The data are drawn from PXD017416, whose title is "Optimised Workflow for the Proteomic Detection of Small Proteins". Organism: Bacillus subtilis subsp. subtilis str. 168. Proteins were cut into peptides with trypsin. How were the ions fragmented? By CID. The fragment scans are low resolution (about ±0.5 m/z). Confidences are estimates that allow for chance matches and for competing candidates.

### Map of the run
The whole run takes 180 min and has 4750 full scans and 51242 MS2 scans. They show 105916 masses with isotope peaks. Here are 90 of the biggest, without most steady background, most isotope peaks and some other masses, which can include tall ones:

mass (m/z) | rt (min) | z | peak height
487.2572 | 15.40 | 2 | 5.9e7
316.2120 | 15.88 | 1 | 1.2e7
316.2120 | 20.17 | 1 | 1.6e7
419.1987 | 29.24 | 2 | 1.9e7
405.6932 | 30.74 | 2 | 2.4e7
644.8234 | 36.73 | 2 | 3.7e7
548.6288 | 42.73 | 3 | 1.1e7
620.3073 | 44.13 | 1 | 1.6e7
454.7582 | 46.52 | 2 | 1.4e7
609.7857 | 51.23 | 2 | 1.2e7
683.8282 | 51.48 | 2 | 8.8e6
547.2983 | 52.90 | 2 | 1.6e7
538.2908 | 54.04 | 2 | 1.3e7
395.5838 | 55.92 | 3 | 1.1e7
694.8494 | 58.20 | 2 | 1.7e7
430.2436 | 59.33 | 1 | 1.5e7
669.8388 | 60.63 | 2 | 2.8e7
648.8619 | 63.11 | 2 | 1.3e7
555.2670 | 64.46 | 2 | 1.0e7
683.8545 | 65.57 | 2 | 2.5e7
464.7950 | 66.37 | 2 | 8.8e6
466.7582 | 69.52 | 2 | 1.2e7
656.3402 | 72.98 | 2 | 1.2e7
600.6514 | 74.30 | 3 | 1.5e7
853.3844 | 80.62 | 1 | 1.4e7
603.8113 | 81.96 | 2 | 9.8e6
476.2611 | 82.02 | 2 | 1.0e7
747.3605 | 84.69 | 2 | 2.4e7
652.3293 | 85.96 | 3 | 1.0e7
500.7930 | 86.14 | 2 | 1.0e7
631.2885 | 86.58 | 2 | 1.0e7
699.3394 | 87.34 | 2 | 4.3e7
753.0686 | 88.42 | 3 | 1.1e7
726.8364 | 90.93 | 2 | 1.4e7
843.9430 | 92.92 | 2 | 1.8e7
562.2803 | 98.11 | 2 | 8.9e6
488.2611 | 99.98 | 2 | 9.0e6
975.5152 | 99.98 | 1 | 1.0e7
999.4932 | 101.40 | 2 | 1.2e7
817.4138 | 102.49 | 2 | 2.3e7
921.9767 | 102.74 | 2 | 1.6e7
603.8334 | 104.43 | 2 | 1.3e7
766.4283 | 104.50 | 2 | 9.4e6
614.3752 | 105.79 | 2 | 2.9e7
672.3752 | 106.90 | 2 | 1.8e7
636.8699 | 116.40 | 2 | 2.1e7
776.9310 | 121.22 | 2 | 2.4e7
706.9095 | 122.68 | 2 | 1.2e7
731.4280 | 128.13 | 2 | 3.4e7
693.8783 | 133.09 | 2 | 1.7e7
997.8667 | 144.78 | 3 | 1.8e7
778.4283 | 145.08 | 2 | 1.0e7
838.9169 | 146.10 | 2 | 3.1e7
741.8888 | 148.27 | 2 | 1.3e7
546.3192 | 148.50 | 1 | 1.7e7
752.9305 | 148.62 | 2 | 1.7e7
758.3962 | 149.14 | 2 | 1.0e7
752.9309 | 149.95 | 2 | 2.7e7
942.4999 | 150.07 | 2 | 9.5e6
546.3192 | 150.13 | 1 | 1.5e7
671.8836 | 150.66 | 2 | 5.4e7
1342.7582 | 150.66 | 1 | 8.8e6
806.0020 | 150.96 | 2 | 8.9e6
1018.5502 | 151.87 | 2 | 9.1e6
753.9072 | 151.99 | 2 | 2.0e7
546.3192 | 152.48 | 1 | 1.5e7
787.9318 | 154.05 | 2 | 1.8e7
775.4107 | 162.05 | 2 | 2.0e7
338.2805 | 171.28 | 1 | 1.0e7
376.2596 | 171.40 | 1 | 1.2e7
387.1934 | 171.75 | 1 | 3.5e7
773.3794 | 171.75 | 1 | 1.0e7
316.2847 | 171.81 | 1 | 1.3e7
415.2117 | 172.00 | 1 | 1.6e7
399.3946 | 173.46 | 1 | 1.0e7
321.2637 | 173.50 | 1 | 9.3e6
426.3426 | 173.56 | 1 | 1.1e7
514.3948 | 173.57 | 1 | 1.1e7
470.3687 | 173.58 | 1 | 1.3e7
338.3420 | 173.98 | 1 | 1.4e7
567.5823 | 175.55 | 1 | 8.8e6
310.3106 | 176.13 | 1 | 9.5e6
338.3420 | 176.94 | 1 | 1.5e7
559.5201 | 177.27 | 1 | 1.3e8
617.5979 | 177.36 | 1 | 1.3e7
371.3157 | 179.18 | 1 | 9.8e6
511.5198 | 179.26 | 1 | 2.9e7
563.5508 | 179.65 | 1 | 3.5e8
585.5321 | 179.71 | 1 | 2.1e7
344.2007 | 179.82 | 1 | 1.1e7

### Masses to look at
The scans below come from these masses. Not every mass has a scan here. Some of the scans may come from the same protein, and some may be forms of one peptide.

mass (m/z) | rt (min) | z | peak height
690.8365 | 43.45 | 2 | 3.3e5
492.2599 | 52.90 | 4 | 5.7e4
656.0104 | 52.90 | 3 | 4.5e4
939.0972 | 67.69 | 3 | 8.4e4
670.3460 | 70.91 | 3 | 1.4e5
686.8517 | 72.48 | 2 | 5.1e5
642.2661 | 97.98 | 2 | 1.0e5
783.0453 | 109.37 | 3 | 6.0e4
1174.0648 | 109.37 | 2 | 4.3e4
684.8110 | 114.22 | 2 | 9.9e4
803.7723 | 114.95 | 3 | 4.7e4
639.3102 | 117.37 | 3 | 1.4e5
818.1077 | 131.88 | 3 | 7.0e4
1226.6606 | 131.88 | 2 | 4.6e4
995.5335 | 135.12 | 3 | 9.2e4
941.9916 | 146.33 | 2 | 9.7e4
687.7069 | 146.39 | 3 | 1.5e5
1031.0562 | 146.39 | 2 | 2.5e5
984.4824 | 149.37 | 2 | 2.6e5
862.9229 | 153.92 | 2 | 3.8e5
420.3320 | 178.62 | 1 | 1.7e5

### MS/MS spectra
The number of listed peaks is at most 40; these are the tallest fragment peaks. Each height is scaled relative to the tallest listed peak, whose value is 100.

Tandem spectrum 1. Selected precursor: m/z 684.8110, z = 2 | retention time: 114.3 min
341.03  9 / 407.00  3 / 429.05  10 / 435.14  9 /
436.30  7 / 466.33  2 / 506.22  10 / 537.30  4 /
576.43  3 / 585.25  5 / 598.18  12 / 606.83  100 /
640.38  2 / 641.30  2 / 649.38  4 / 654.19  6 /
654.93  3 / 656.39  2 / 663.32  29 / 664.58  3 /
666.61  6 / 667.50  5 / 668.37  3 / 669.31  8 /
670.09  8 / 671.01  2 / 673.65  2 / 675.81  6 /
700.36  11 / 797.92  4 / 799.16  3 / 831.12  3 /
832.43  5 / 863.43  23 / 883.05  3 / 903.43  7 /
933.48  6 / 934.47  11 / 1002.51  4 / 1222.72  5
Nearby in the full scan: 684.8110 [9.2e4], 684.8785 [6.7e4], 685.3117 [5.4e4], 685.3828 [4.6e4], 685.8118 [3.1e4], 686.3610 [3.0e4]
Peak annotations:
m/z 435.14: b3
m/z 436.30: y4
m/z 506.22: b4
m/z 537.30: y5
m/z 669.31: b5
m/z 675.81: precursor-H2O++
m/z 700.36: y6
m/z 832.43: b6
m/z 863.43: y7
m/z 933.48: b7
m/z 934.47: y8
m/z 1002.51: b8-H2O
Proposed peptides:
- (carb)-YDLAYYTSMAK | very likely, 85%

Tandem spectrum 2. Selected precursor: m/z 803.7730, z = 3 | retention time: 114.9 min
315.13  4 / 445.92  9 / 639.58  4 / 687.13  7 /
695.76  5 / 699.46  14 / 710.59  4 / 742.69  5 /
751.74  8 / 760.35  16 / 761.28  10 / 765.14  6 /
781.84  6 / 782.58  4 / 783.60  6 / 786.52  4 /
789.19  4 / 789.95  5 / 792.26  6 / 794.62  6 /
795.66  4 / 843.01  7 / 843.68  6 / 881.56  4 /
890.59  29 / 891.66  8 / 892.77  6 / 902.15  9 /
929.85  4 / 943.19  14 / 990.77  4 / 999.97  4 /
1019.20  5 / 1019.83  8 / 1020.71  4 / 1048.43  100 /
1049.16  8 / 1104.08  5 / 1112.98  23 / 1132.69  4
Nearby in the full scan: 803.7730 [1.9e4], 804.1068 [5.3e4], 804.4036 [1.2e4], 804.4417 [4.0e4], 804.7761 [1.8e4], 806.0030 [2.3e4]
Peak annotations:
m/z 315.13: b3
m/z 445.92: y8++
m/z 639.58: b12++
m/z 699.46: y19+++
m/z 760.35: b14++
m/z 765.14: y14++
m/z 843.01: y15++
m/z 881.56: b8
m/z 890.59: y8
m/z 891.66: y8 isotope
m/z 902.15: b17++
m/z 943.19: y17++
m/z 999.97: y18++
m/z 1019.83: y9
m/z 1020.71: y9 isotope
m/z 1048.43: y19++
m/z 1112.98: y20++
m/z 1132.69: y10
Proposed peptides:
- GQEPITVRPGELLEPVSFEAIK | near certain, 99%

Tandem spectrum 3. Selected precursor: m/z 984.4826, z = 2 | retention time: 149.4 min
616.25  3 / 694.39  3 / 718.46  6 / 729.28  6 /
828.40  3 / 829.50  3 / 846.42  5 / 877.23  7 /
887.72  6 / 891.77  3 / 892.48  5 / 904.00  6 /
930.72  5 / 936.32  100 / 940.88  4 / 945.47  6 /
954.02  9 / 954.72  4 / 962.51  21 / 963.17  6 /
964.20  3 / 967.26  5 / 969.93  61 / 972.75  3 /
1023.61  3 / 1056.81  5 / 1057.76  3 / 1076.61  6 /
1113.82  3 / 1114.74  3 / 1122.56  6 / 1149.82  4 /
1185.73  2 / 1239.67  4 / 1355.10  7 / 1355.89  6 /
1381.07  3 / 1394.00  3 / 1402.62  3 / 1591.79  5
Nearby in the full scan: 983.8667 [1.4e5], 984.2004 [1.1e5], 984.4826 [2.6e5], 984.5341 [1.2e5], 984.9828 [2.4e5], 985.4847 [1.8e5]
Peak annotations:
m/z 616.25: b6
m/z 718.46: y6
m/z 729.28: b7
m/z 828.40: y7-H2O
m/z 846.42: y7
m/z 892.48: b8
m/z 945.47: y8
m/z 1023.61: b9
m/z 1076.61: y9
m/z 1122.56: b10
m/z 1239.67: y10
m/z 1591.79: b14
Proposed peptides:
- (carb)-VVGDMALYMVQNNLTEK | toss-up, 40%

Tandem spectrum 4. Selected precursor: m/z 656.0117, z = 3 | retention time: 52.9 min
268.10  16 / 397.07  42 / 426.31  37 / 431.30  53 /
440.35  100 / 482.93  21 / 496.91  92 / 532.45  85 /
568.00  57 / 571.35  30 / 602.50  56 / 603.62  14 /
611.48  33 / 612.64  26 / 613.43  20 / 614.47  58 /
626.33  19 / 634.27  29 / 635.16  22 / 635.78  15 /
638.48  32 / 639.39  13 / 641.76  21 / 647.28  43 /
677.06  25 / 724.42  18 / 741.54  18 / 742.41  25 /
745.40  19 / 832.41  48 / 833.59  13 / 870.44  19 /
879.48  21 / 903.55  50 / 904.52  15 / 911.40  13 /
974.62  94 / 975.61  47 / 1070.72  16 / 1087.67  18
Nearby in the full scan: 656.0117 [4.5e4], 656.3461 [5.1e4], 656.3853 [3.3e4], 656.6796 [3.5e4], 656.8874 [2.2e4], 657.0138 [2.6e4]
Peak annotations:
m/z 426.31: b4-H2O
m/z 440.35: b8++
m/z 496.91: b9++
m/z 532.45: b10++
m/z 568.00: b11++
m/z 602.50: b12-H2O++
m/z 611.48: b12++
m/z 614.47: y6
m/z 677.06: b13++
m/z 724.42: b7-H2O
m/z 742.41: b7
m/z 745.40: y7
m/z 832.41: y8
m/z 833.59: y8 isotope
m/z 879.48: b8
m/z 903.55: y9
m/z 904.52: y9 isotope
m/z 974.62: y10
m/z 975.61: y10 isotope
m/z 1087.67: y11
Proposed peptides:
- ADRTNPSHIAASMPGTVIK | very likely, 90%

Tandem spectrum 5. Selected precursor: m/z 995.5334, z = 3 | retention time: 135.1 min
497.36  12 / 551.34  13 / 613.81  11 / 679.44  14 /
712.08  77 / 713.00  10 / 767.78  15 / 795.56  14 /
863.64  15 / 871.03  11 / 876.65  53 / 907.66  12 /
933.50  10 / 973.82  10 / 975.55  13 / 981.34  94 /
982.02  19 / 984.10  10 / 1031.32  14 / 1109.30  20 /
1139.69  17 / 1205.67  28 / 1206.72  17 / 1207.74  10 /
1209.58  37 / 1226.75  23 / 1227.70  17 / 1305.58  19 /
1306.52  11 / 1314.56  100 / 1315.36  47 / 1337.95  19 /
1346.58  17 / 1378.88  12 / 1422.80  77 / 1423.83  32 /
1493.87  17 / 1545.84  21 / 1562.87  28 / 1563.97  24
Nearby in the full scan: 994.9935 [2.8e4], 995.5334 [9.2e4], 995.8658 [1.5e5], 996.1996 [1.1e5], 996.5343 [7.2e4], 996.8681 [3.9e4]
Peak annotations:
m/z 551.34: y4
m/z 613.81: y10++
m/z 679.44: y5
m/z 712.08: y12++
m/z 863.64: y7
m/z 876.65: y23+++
m/z 973.82: y17-H2O++
m/z 975.55: y8-NH3
m/z 1031.32: y18++
m/z 1109.30: y19++
m/z 1139.69: y9
m/z 1209.58: y21++
m/z 1226.75: y10
m/z 1227.70: y10 isotope
m/z 1314.56: y23++
m/z 1346.58: b24++
m/z 1378.88: y24++
m/z 1422.80: y12
m/z 1423.83: y12 isotope
m/z 1545.84: b14-NH3
m/z 1562.87: b14
m/z 1563.97: b14 isotope
Proposed peptides:
- (carb)-GQEPITVRPGELLEPVSFEAIKQEFK | likely, 80%

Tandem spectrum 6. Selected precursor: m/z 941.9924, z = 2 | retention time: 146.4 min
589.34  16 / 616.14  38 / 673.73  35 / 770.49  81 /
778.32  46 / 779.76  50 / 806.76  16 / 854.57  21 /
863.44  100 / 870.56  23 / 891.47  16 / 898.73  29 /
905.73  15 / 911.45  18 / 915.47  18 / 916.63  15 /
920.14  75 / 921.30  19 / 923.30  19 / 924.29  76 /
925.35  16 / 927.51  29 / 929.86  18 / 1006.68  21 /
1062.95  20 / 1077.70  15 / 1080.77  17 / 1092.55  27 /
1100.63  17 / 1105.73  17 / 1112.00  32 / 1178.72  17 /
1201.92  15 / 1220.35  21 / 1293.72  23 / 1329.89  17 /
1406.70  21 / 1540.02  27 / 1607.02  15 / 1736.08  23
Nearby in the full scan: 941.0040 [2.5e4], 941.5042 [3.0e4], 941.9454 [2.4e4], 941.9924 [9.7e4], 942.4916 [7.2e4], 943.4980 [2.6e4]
Peak annotations:
m/z 589.34: y5
m/z 770.49: y14++
m/z 854.57: y16-H2O++
m/z 863.44: y16++
m/z 911.45: y8-NH3
m/z 1100.63: y10
m/z 1329.89: y12
m/z 1406.70: b13-NH3
m/z 1540.02: y14
Proposed peptides:
- (carb)-NGEPIQTGDLLLEIEKA | long shot, 35%

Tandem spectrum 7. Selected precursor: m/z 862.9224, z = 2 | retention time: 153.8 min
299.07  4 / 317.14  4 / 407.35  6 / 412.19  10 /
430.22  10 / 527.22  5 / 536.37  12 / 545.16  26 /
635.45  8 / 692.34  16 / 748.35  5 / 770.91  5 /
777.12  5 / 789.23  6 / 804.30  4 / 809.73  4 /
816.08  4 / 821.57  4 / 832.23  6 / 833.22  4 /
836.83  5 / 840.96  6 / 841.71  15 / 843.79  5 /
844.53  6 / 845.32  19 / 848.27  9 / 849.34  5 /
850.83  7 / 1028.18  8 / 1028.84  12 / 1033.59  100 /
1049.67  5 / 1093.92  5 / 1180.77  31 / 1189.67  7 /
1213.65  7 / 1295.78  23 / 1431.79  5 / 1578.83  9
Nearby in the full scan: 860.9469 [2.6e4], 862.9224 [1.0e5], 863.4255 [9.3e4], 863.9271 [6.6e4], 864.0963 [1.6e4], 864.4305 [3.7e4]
Peak annotations:
m/z 299.07: b3-H2O
m/z 317.14: b3
m/z 407.35: y3
m/z 412.19: b4-H2O
m/z 430.22: b4
m/z 527.22: b5-H2O
m/z 536.37: y4
m/z 545.16: b5
m/z 635.45: y5
m/z 692.34: b6
m/z 821.57: y7
m/z 1033.59: y9
m/z 1180.77: y10
m/z 1189.67: b11
m/z 1295.78: y11
m/z 1431.79: b13
m/z 1578.83: b14
Proposed peptides:
- (carb)-GESLDFPDSVVELFK | very likely, 85%

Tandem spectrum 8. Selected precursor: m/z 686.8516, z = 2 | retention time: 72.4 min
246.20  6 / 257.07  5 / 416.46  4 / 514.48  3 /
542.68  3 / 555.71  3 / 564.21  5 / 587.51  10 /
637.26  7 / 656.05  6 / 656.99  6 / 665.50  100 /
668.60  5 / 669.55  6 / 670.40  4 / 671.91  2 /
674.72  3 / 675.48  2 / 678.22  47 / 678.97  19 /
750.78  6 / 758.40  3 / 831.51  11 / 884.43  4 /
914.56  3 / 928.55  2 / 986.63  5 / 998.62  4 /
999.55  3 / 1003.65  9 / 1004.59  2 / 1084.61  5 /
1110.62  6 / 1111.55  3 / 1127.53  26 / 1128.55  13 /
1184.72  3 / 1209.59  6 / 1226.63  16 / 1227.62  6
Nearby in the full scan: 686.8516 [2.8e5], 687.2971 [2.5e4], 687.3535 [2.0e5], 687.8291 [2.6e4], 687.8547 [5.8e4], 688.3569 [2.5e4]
Peak annotations:
m/z 246.20: y2
m/z 257.07: b3
m/z 416.46: y6++
m/z 587.51: y10++
m/z 678.22: precursor-H2O++
m/z 831.51: y6
m/z 884.43: b8
m/z 928.55: y7-H2O
m/z 998.62: b9
m/z 999.55: b9 isotope
m/z 1003.65: y8
m/z 1004.59: y8 isotope
m/z 1110.62: b10-NH3
m/z 1111.55: b10-NH3 isotope
m/z 1127.53: b10
m/z 1128.55: b10 isotope
m/z 1209.59: b11-NH3
m/z 1226.63: b11
m/z 1227.62: b11 isotope
Proposed peptides:
- (carb)-GVGLGDRWNEVK | very likely, 90%

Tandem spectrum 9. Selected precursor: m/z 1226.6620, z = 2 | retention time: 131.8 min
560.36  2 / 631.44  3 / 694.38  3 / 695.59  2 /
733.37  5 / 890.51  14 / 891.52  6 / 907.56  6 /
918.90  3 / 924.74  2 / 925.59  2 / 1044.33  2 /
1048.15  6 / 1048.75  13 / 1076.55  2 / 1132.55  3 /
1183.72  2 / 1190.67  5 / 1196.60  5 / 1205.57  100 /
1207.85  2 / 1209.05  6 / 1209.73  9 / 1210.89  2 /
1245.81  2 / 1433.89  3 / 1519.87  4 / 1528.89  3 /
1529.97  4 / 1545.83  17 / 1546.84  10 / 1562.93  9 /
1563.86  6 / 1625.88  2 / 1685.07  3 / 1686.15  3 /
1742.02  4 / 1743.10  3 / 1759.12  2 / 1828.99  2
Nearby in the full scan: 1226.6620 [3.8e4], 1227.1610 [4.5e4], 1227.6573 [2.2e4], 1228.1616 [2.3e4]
Peak annotations:
m/z 694.38: y6
m/z 890.51: y8
m/z 891.52: y8 isotope
m/z 907.56: b8-NH3
m/z 1048.15: y19++
m/z 1132.55: y10
m/z 1190.67: b11-NH3
m/z 1207.85: b11
m/z 1245.81: y11
m/z 1433.89: b13
m/z 1528.89: y14
m/z 1529.97: y14 isotope
m/z 1545.83: b14-NH3
m/z 1546.84: b14-NH3 isotope
m/z 1562.93: b14
m/z 1563.86: b14 isotope
m/z 1685.07: y15
m/z 1686.15: y15 isotope
m/z 1742.02: b16-NH3
m/z 1743.10: b16-NH3 isotope
m/z 1759.12: b16
m/z 1828.99: b17-NH3
Proposed peptides:
- (carb)-GQEPITVRPGELLEPVSFEAIK | long shot, 35%

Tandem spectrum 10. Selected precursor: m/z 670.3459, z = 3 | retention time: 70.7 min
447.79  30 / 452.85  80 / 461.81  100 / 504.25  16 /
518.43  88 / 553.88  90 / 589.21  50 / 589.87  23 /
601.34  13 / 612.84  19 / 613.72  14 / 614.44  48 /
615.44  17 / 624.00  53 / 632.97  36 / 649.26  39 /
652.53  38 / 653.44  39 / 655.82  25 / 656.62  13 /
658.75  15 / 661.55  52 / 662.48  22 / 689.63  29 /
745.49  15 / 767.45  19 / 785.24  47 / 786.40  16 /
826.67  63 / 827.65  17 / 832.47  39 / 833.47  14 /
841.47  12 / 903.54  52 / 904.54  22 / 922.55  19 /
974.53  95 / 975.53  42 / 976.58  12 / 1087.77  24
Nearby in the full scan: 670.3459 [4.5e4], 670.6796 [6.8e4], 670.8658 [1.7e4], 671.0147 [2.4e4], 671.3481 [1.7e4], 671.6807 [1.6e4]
Relative to scan 4, this peptide measures about 43.00 Da heavier. The peaks in common include scan 4's y6, y7, y8, y9, y10 and y11. Moved by the same mass, divided by the ion's charge: scan 4's b7 to 785.24, b8 to 922.55, b8++ to 461.81, b9++ to 518.43, b10++ to 553.88.
Peak annotations:
m/z 461.81: b8++
m/z 518.43: b9++
m/z 553.88: b10++
m/z 589.21: b11++
m/z 601.34: b5
m/z 612.84: y12++
m/z 614.44: y6
m/z 615.44: y6 isotope
m/z 624.00: b12-H2O++
m/z 632.97: b12++
m/z 745.49: y7
m/z 785.24: b7
m/z 786.40: b7 isotope
m/z 832.47: y8
m/z 833.47: y8 isotope
m/z 903.54: y9
m/z 904.54: y9 isotope
m/z 922.55: b8
m/z 974.53: y10
m/z 975.53: y10 isotope
m/z 1087.77: y11
Proposed peptides:
- (carb)-ADRTNPSHIAASMPGTVIK | likely, 75%

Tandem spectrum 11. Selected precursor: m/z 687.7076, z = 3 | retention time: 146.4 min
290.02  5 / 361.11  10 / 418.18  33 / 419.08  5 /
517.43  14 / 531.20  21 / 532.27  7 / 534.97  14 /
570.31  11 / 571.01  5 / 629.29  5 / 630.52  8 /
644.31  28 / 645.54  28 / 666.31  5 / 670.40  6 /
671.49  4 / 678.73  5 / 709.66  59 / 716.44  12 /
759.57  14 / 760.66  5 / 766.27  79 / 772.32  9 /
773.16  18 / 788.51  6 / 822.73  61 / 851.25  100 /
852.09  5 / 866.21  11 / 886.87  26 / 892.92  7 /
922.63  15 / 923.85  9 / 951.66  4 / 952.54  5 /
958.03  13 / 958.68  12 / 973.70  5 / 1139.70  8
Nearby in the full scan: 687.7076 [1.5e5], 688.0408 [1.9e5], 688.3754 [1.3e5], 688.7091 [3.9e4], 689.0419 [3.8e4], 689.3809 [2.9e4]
Peak annotations:
m/z 290.02: b2
m/z 361.11: b3
m/z 418.18: b4 or y4
m/z 517.43: y5
m/z 531.20: b5
m/z 532.27: b5 isotope
m/z 534.97: b10++
m/z 570.31: b11++
m/z 630.52: y6
m/z 644.31: b6
m/z 709.66: y13++
m/z 716.44: b13++
m/z 759.57: y7
m/z 760.66: y7 isotope
m/z 766.27: y14++
m/z 772.32: b7
m/z 773.16: b14++
m/z 822.73: y15++ or b15++
m/z 851.25: y16++
m/z 866.21: b16++
m/z 886.87: y17++
m/z 922.63: y8
m/z 952.54: y18++
m/z 958.03: b18++
m/z 1139.70: b11
Proposed peptides:
- (carb)-DMAGLLKPQAAYELVSALK | very likely, 85%

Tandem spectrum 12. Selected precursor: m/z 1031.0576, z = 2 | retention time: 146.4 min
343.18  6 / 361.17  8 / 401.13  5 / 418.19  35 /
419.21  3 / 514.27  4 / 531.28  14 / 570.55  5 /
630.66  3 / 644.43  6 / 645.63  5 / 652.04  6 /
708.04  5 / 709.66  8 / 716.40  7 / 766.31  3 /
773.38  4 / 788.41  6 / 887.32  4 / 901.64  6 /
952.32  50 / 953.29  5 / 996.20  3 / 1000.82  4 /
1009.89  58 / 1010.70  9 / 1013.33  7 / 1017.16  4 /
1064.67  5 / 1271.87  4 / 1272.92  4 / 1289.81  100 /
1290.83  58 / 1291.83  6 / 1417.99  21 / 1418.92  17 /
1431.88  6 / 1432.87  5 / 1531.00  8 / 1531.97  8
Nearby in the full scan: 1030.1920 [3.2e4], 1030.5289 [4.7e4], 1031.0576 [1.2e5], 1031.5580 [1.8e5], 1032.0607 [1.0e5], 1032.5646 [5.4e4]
The same neutral mass as scan 11, at another charge and at about the same time. Shared peaks include that scan's b3, b5, b6, b13++, y6, y13++ and y18++.
Peak annotations:
m/z 343.18: b3-H2O
m/z 361.17: b3
m/z 418.19: b4
m/z 419.21: b4 isotope
m/z 514.27: b5-NH3
m/z 531.28: b5
m/z 630.66: y6
m/z 644.43: b6
m/z 652.04: b12++
m/z 709.66: y13++
m/z 716.40: b13++
m/z 901.64: b17++
m/z 952.32: y18++
m/z 1064.67: y10
m/z 1271.87: y12-H2O
m/z 1272.92: y12-H2O isotope
m/z 1289.81: y12
m/z 1290.83: y12 isotope
m/z 1417.99: y13
m/z 1418.92: y13 isotope
m/z 1431.88: b13
m/z 1432.87: b13 isotope
m/z 1531.00: y14
m/z 1531.97: y14 isotope
Proposed peptides:
- (carb)-DMAGLLKPQAAYELVSALK | very likely, 85%

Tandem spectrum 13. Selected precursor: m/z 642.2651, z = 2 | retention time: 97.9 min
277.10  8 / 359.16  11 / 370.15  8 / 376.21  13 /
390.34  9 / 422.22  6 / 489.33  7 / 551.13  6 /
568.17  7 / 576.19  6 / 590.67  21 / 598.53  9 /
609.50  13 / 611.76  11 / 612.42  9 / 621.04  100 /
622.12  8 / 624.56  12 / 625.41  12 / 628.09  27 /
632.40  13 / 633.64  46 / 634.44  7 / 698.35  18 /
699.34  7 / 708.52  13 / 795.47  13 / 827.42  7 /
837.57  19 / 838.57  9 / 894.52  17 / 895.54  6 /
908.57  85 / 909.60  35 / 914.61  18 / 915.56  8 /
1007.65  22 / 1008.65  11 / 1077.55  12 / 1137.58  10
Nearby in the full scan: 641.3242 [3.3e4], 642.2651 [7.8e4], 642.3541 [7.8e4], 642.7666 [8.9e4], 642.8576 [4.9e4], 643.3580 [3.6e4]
Peak annotations:
m/z 370.15: b2
m/z 422.22: y4
m/z 551.13: y5
m/z 568.17: b4-H2O
m/z 633.64: precursor-H2O++
m/z 698.35: y6
m/z 699.34: y6 isotope
m/z 827.42: y7
m/z 914.61: y8
m/z 915.56: y8 isotope
m/z 1077.55: y9
m/z 1137.58: b9
Proposed peptides:
- (carb)-YYSEFESGMK | very likely, 85%

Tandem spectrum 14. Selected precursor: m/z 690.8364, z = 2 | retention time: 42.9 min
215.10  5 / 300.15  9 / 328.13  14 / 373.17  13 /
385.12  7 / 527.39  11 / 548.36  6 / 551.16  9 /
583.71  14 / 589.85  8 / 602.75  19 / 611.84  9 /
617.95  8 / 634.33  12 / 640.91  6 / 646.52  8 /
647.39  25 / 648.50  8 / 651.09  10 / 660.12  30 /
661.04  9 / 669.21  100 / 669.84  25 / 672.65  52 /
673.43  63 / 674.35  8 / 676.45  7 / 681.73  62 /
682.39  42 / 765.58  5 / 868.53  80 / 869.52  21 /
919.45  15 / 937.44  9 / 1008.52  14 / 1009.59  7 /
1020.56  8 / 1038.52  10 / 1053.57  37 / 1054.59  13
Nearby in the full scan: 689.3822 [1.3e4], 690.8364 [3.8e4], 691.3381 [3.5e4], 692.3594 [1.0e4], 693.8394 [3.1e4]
Peak annotations:
m/z 215.10: b2
m/z 300.15: a3
m/z 328.13: b3
m/z 373.17: y3
m/z 385.12: b4
m/z 527.39: y10++
m/z 617.95: b12++
m/z 634.33: y6
m/z 640.91: y12++
m/z 681.73: precursor-H2O++
m/z 868.53: y8
m/z 869.52: y8 isotope
m/z 1008.52: b10
m/z 1009.59: b10 isotope
m/z 1053.57: y10
m/z 1054.59: y10 isotope
Proposed peptides:
- (carb)-GNIGQPHGGFPEK | likely, 80%

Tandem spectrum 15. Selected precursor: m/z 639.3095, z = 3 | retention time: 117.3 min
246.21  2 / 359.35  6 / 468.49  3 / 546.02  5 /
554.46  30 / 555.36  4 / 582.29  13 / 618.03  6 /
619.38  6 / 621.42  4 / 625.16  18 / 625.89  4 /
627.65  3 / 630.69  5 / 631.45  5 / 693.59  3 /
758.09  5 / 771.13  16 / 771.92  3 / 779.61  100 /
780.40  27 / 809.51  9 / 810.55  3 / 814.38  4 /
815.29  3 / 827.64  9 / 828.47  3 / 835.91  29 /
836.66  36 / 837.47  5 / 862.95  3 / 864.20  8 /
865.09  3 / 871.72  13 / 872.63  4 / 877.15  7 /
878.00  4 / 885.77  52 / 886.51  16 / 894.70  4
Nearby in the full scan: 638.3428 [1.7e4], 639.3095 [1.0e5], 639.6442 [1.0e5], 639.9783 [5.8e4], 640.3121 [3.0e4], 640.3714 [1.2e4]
Peak annotations:
m/z 246.21: y2
m/z 359.35: y3
m/z 554.46: b8++
m/z 582.29: y14+++
m/z 693.59: b10++
m/z 779.61: b12++ or b5
m/z 809.51: y7
m/z 810.55: y7 isotope
m/z 835.91: b13++
m/z 885.77: b14++
Proposed peptides:
- (carb)-EMYRRVNDMFGDIVK | toss-up, 60%

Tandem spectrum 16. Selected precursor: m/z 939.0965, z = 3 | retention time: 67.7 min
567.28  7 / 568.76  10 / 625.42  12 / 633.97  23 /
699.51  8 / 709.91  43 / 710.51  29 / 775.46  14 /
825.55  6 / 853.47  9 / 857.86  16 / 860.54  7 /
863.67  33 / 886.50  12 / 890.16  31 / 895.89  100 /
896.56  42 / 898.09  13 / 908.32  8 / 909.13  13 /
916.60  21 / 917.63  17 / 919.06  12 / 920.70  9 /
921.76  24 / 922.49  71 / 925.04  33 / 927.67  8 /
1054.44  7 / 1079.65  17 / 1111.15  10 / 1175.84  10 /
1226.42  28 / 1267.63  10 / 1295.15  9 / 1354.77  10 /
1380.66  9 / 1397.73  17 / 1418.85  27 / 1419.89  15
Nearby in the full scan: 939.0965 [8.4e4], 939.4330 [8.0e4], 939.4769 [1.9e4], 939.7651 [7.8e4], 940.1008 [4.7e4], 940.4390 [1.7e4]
Peak annotations:
m/z 567.28: a5
m/z 633.97: b10++
m/z 699.51: b11++
m/z 709.91: y13++
m/z 775.46: y14++
m/z 853.47: b7-H2O
m/z 863.67: y22+++
m/z 895.89: y23+++
m/z 916.60: y8
m/z 1054.44: y18++
m/z 1079.65: y9
m/z 1111.15: y19++
m/z 1175.84: y20++
m/z 1226.42: y21++
m/z 1397.73: b11
m/z 1418.85: y13
m/z 1419.89: y13 isotope
Proposed peptides:
- (carb)-SPHTEIYEHEMPGGQYSNLQQQAK | long shot, 30%

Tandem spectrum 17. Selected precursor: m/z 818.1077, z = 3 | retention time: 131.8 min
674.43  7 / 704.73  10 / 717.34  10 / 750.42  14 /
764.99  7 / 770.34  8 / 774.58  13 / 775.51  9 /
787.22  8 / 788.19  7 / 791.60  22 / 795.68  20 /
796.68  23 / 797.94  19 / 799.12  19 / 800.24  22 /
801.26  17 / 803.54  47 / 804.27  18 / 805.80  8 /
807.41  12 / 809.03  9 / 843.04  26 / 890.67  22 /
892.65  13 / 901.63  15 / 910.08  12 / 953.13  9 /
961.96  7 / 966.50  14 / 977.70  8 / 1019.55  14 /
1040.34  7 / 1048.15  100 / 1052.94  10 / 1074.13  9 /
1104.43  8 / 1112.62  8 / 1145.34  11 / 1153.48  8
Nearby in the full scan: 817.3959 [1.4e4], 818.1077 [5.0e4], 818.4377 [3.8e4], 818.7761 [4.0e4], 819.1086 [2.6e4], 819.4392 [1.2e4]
Peak annotations:
m/z 717.34: b13++
m/z 750.42: b7-H2O
m/z 764.99: y14++
m/z 843.04: y15++
m/z 890.67: y8
m/z 892.65: y16++
m/z 1019.55: y9
m/z 1048.15: y19++
m/z 1112.62: y20++
m/z 1153.48: b21++
Proposed peptides:
- (carb)-GQEPITVRPGELLEPVSFEAIK | long shot, 35%

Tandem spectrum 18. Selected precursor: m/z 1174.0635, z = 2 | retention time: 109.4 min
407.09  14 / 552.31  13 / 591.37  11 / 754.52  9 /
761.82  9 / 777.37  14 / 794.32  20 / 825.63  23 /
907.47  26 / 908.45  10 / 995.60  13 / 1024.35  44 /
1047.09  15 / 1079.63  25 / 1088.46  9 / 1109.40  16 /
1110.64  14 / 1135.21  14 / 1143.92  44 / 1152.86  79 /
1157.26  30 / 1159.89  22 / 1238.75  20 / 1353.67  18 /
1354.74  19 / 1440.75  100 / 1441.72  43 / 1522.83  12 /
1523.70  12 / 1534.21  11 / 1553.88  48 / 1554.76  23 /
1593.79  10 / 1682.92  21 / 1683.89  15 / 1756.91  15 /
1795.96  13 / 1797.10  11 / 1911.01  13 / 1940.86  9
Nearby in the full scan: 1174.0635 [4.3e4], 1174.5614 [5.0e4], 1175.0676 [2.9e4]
Peak annotations:
m/z 407.09: y3
m/z 552.31: b4
m/z 591.37: y5
m/z 754.52: y6
m/z 761.82: b13++
m/z 777.37: b6-NH3
m/z 794.32: b6
m/z 825.63: y7
m/z 907.47: b7
m/z 908.45: b7 isotope
m/z 995.60: y9
m/z 1024.35: y18++
m/z 1088.46: y19++
m/z 1109.40: b9
m/z 1238.75: y11
m/z 1353.67: y12
m/z 1440.75: y13
m/z 1441.72: y13 isotope
m/z 1522.83: b13
m/z 1523.70: b13 isotope
m/z 1553.88: y14
m/z 1554.76: y14 isotope
m/z 1593.79: b14
m/z 1682.92: y15
m/z 1683.89: y15 isotope
m/z 1756.91: b15
m/z 1795.96: y16
m/z 1797.10: y16 isotope
m/z 1940.86: b17
Proposed peptides:
- (carb)-EQHNLEISDQDAVAYALYPK | very likely, 85%

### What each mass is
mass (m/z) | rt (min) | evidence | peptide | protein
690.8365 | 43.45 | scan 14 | (carb)-GNIGQPHGGFPEK (uncertain) | pyc, if the peptide is right
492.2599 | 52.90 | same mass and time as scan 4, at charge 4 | ADRTNPSHIAASMPGTVIK | pyc
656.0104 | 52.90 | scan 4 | ADRTNPSHIAASMPGTVIK | pyc
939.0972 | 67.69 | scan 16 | (carb)-SPHTEIYEHEMPGGQYSNLQQQAK (only a guess) | pyc, if the peptide is right
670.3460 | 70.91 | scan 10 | (carb)-ADRTNPSHIAASMPGTVIK (uncertain) | pyc, if the peptide is right
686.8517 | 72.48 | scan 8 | (carb)-GVGLGDRWNEVK | pyc
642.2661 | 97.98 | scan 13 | (carb)-YYSEFESGMK | pyc
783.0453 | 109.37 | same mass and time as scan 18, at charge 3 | (carb)-EQHNLEISDQDAVAYALYPK | pyc
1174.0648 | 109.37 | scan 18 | (carb)-EQHNLEISDQDAVAYALYPK | pyc
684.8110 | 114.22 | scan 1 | (carb)-YDLAYYTSMAK | pyc
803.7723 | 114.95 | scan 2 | GQEPITVRPGELLEPVSFEAIK | pyc
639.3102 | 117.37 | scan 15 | (carb)-EMYRRVNDMFGDIVK (uncertain) | pyc, if the peptide is right
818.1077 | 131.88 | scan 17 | (carb)-GQEPITVRPGELLEPVSFEAIK (only a guess) | pyc, if the peptide is right
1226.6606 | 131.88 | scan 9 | (carb)-GQEPITVRPGELLEPVSFEAIK (only a guess) | pyc, if the peptide is right
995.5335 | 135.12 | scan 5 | (carb)-GQEPITVRPGELLEPVSFEAIKQEFK (uncertain) | pyc, if the peptide is right
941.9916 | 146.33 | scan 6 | (carb)-NGEPIQTGDLLLEIEKA (only a guess) | pyc, if the peptide is right
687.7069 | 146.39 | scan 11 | (carb)-DMAGLLKPQAAYELVSALK | pyc
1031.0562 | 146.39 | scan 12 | (carb)-DMAGLLKPQAAYELVSALK | pyc
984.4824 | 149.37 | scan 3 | (carb)-VVGDMALYMVQNNLTEK (only a guess) | pyc, if the peptide is right
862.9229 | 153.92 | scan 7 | (carb)-GESLDFPDSVVELFK | pyc
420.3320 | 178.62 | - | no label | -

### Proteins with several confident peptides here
- Scans 1, 2, 4, 7, 8, 11, 12, 13 and 18: 8 peptides of Pyruvate carboxylase (pyc, Q9KWU4). These scans cover residues 689-699, 713-731, 814-823, 848-859, 903-917, 938-959, 964-983 and 1072-1090 of its 1148 residues. Scans 3, 5, 6, 9, 10, 14, 15, 16 and 17 may belong here too.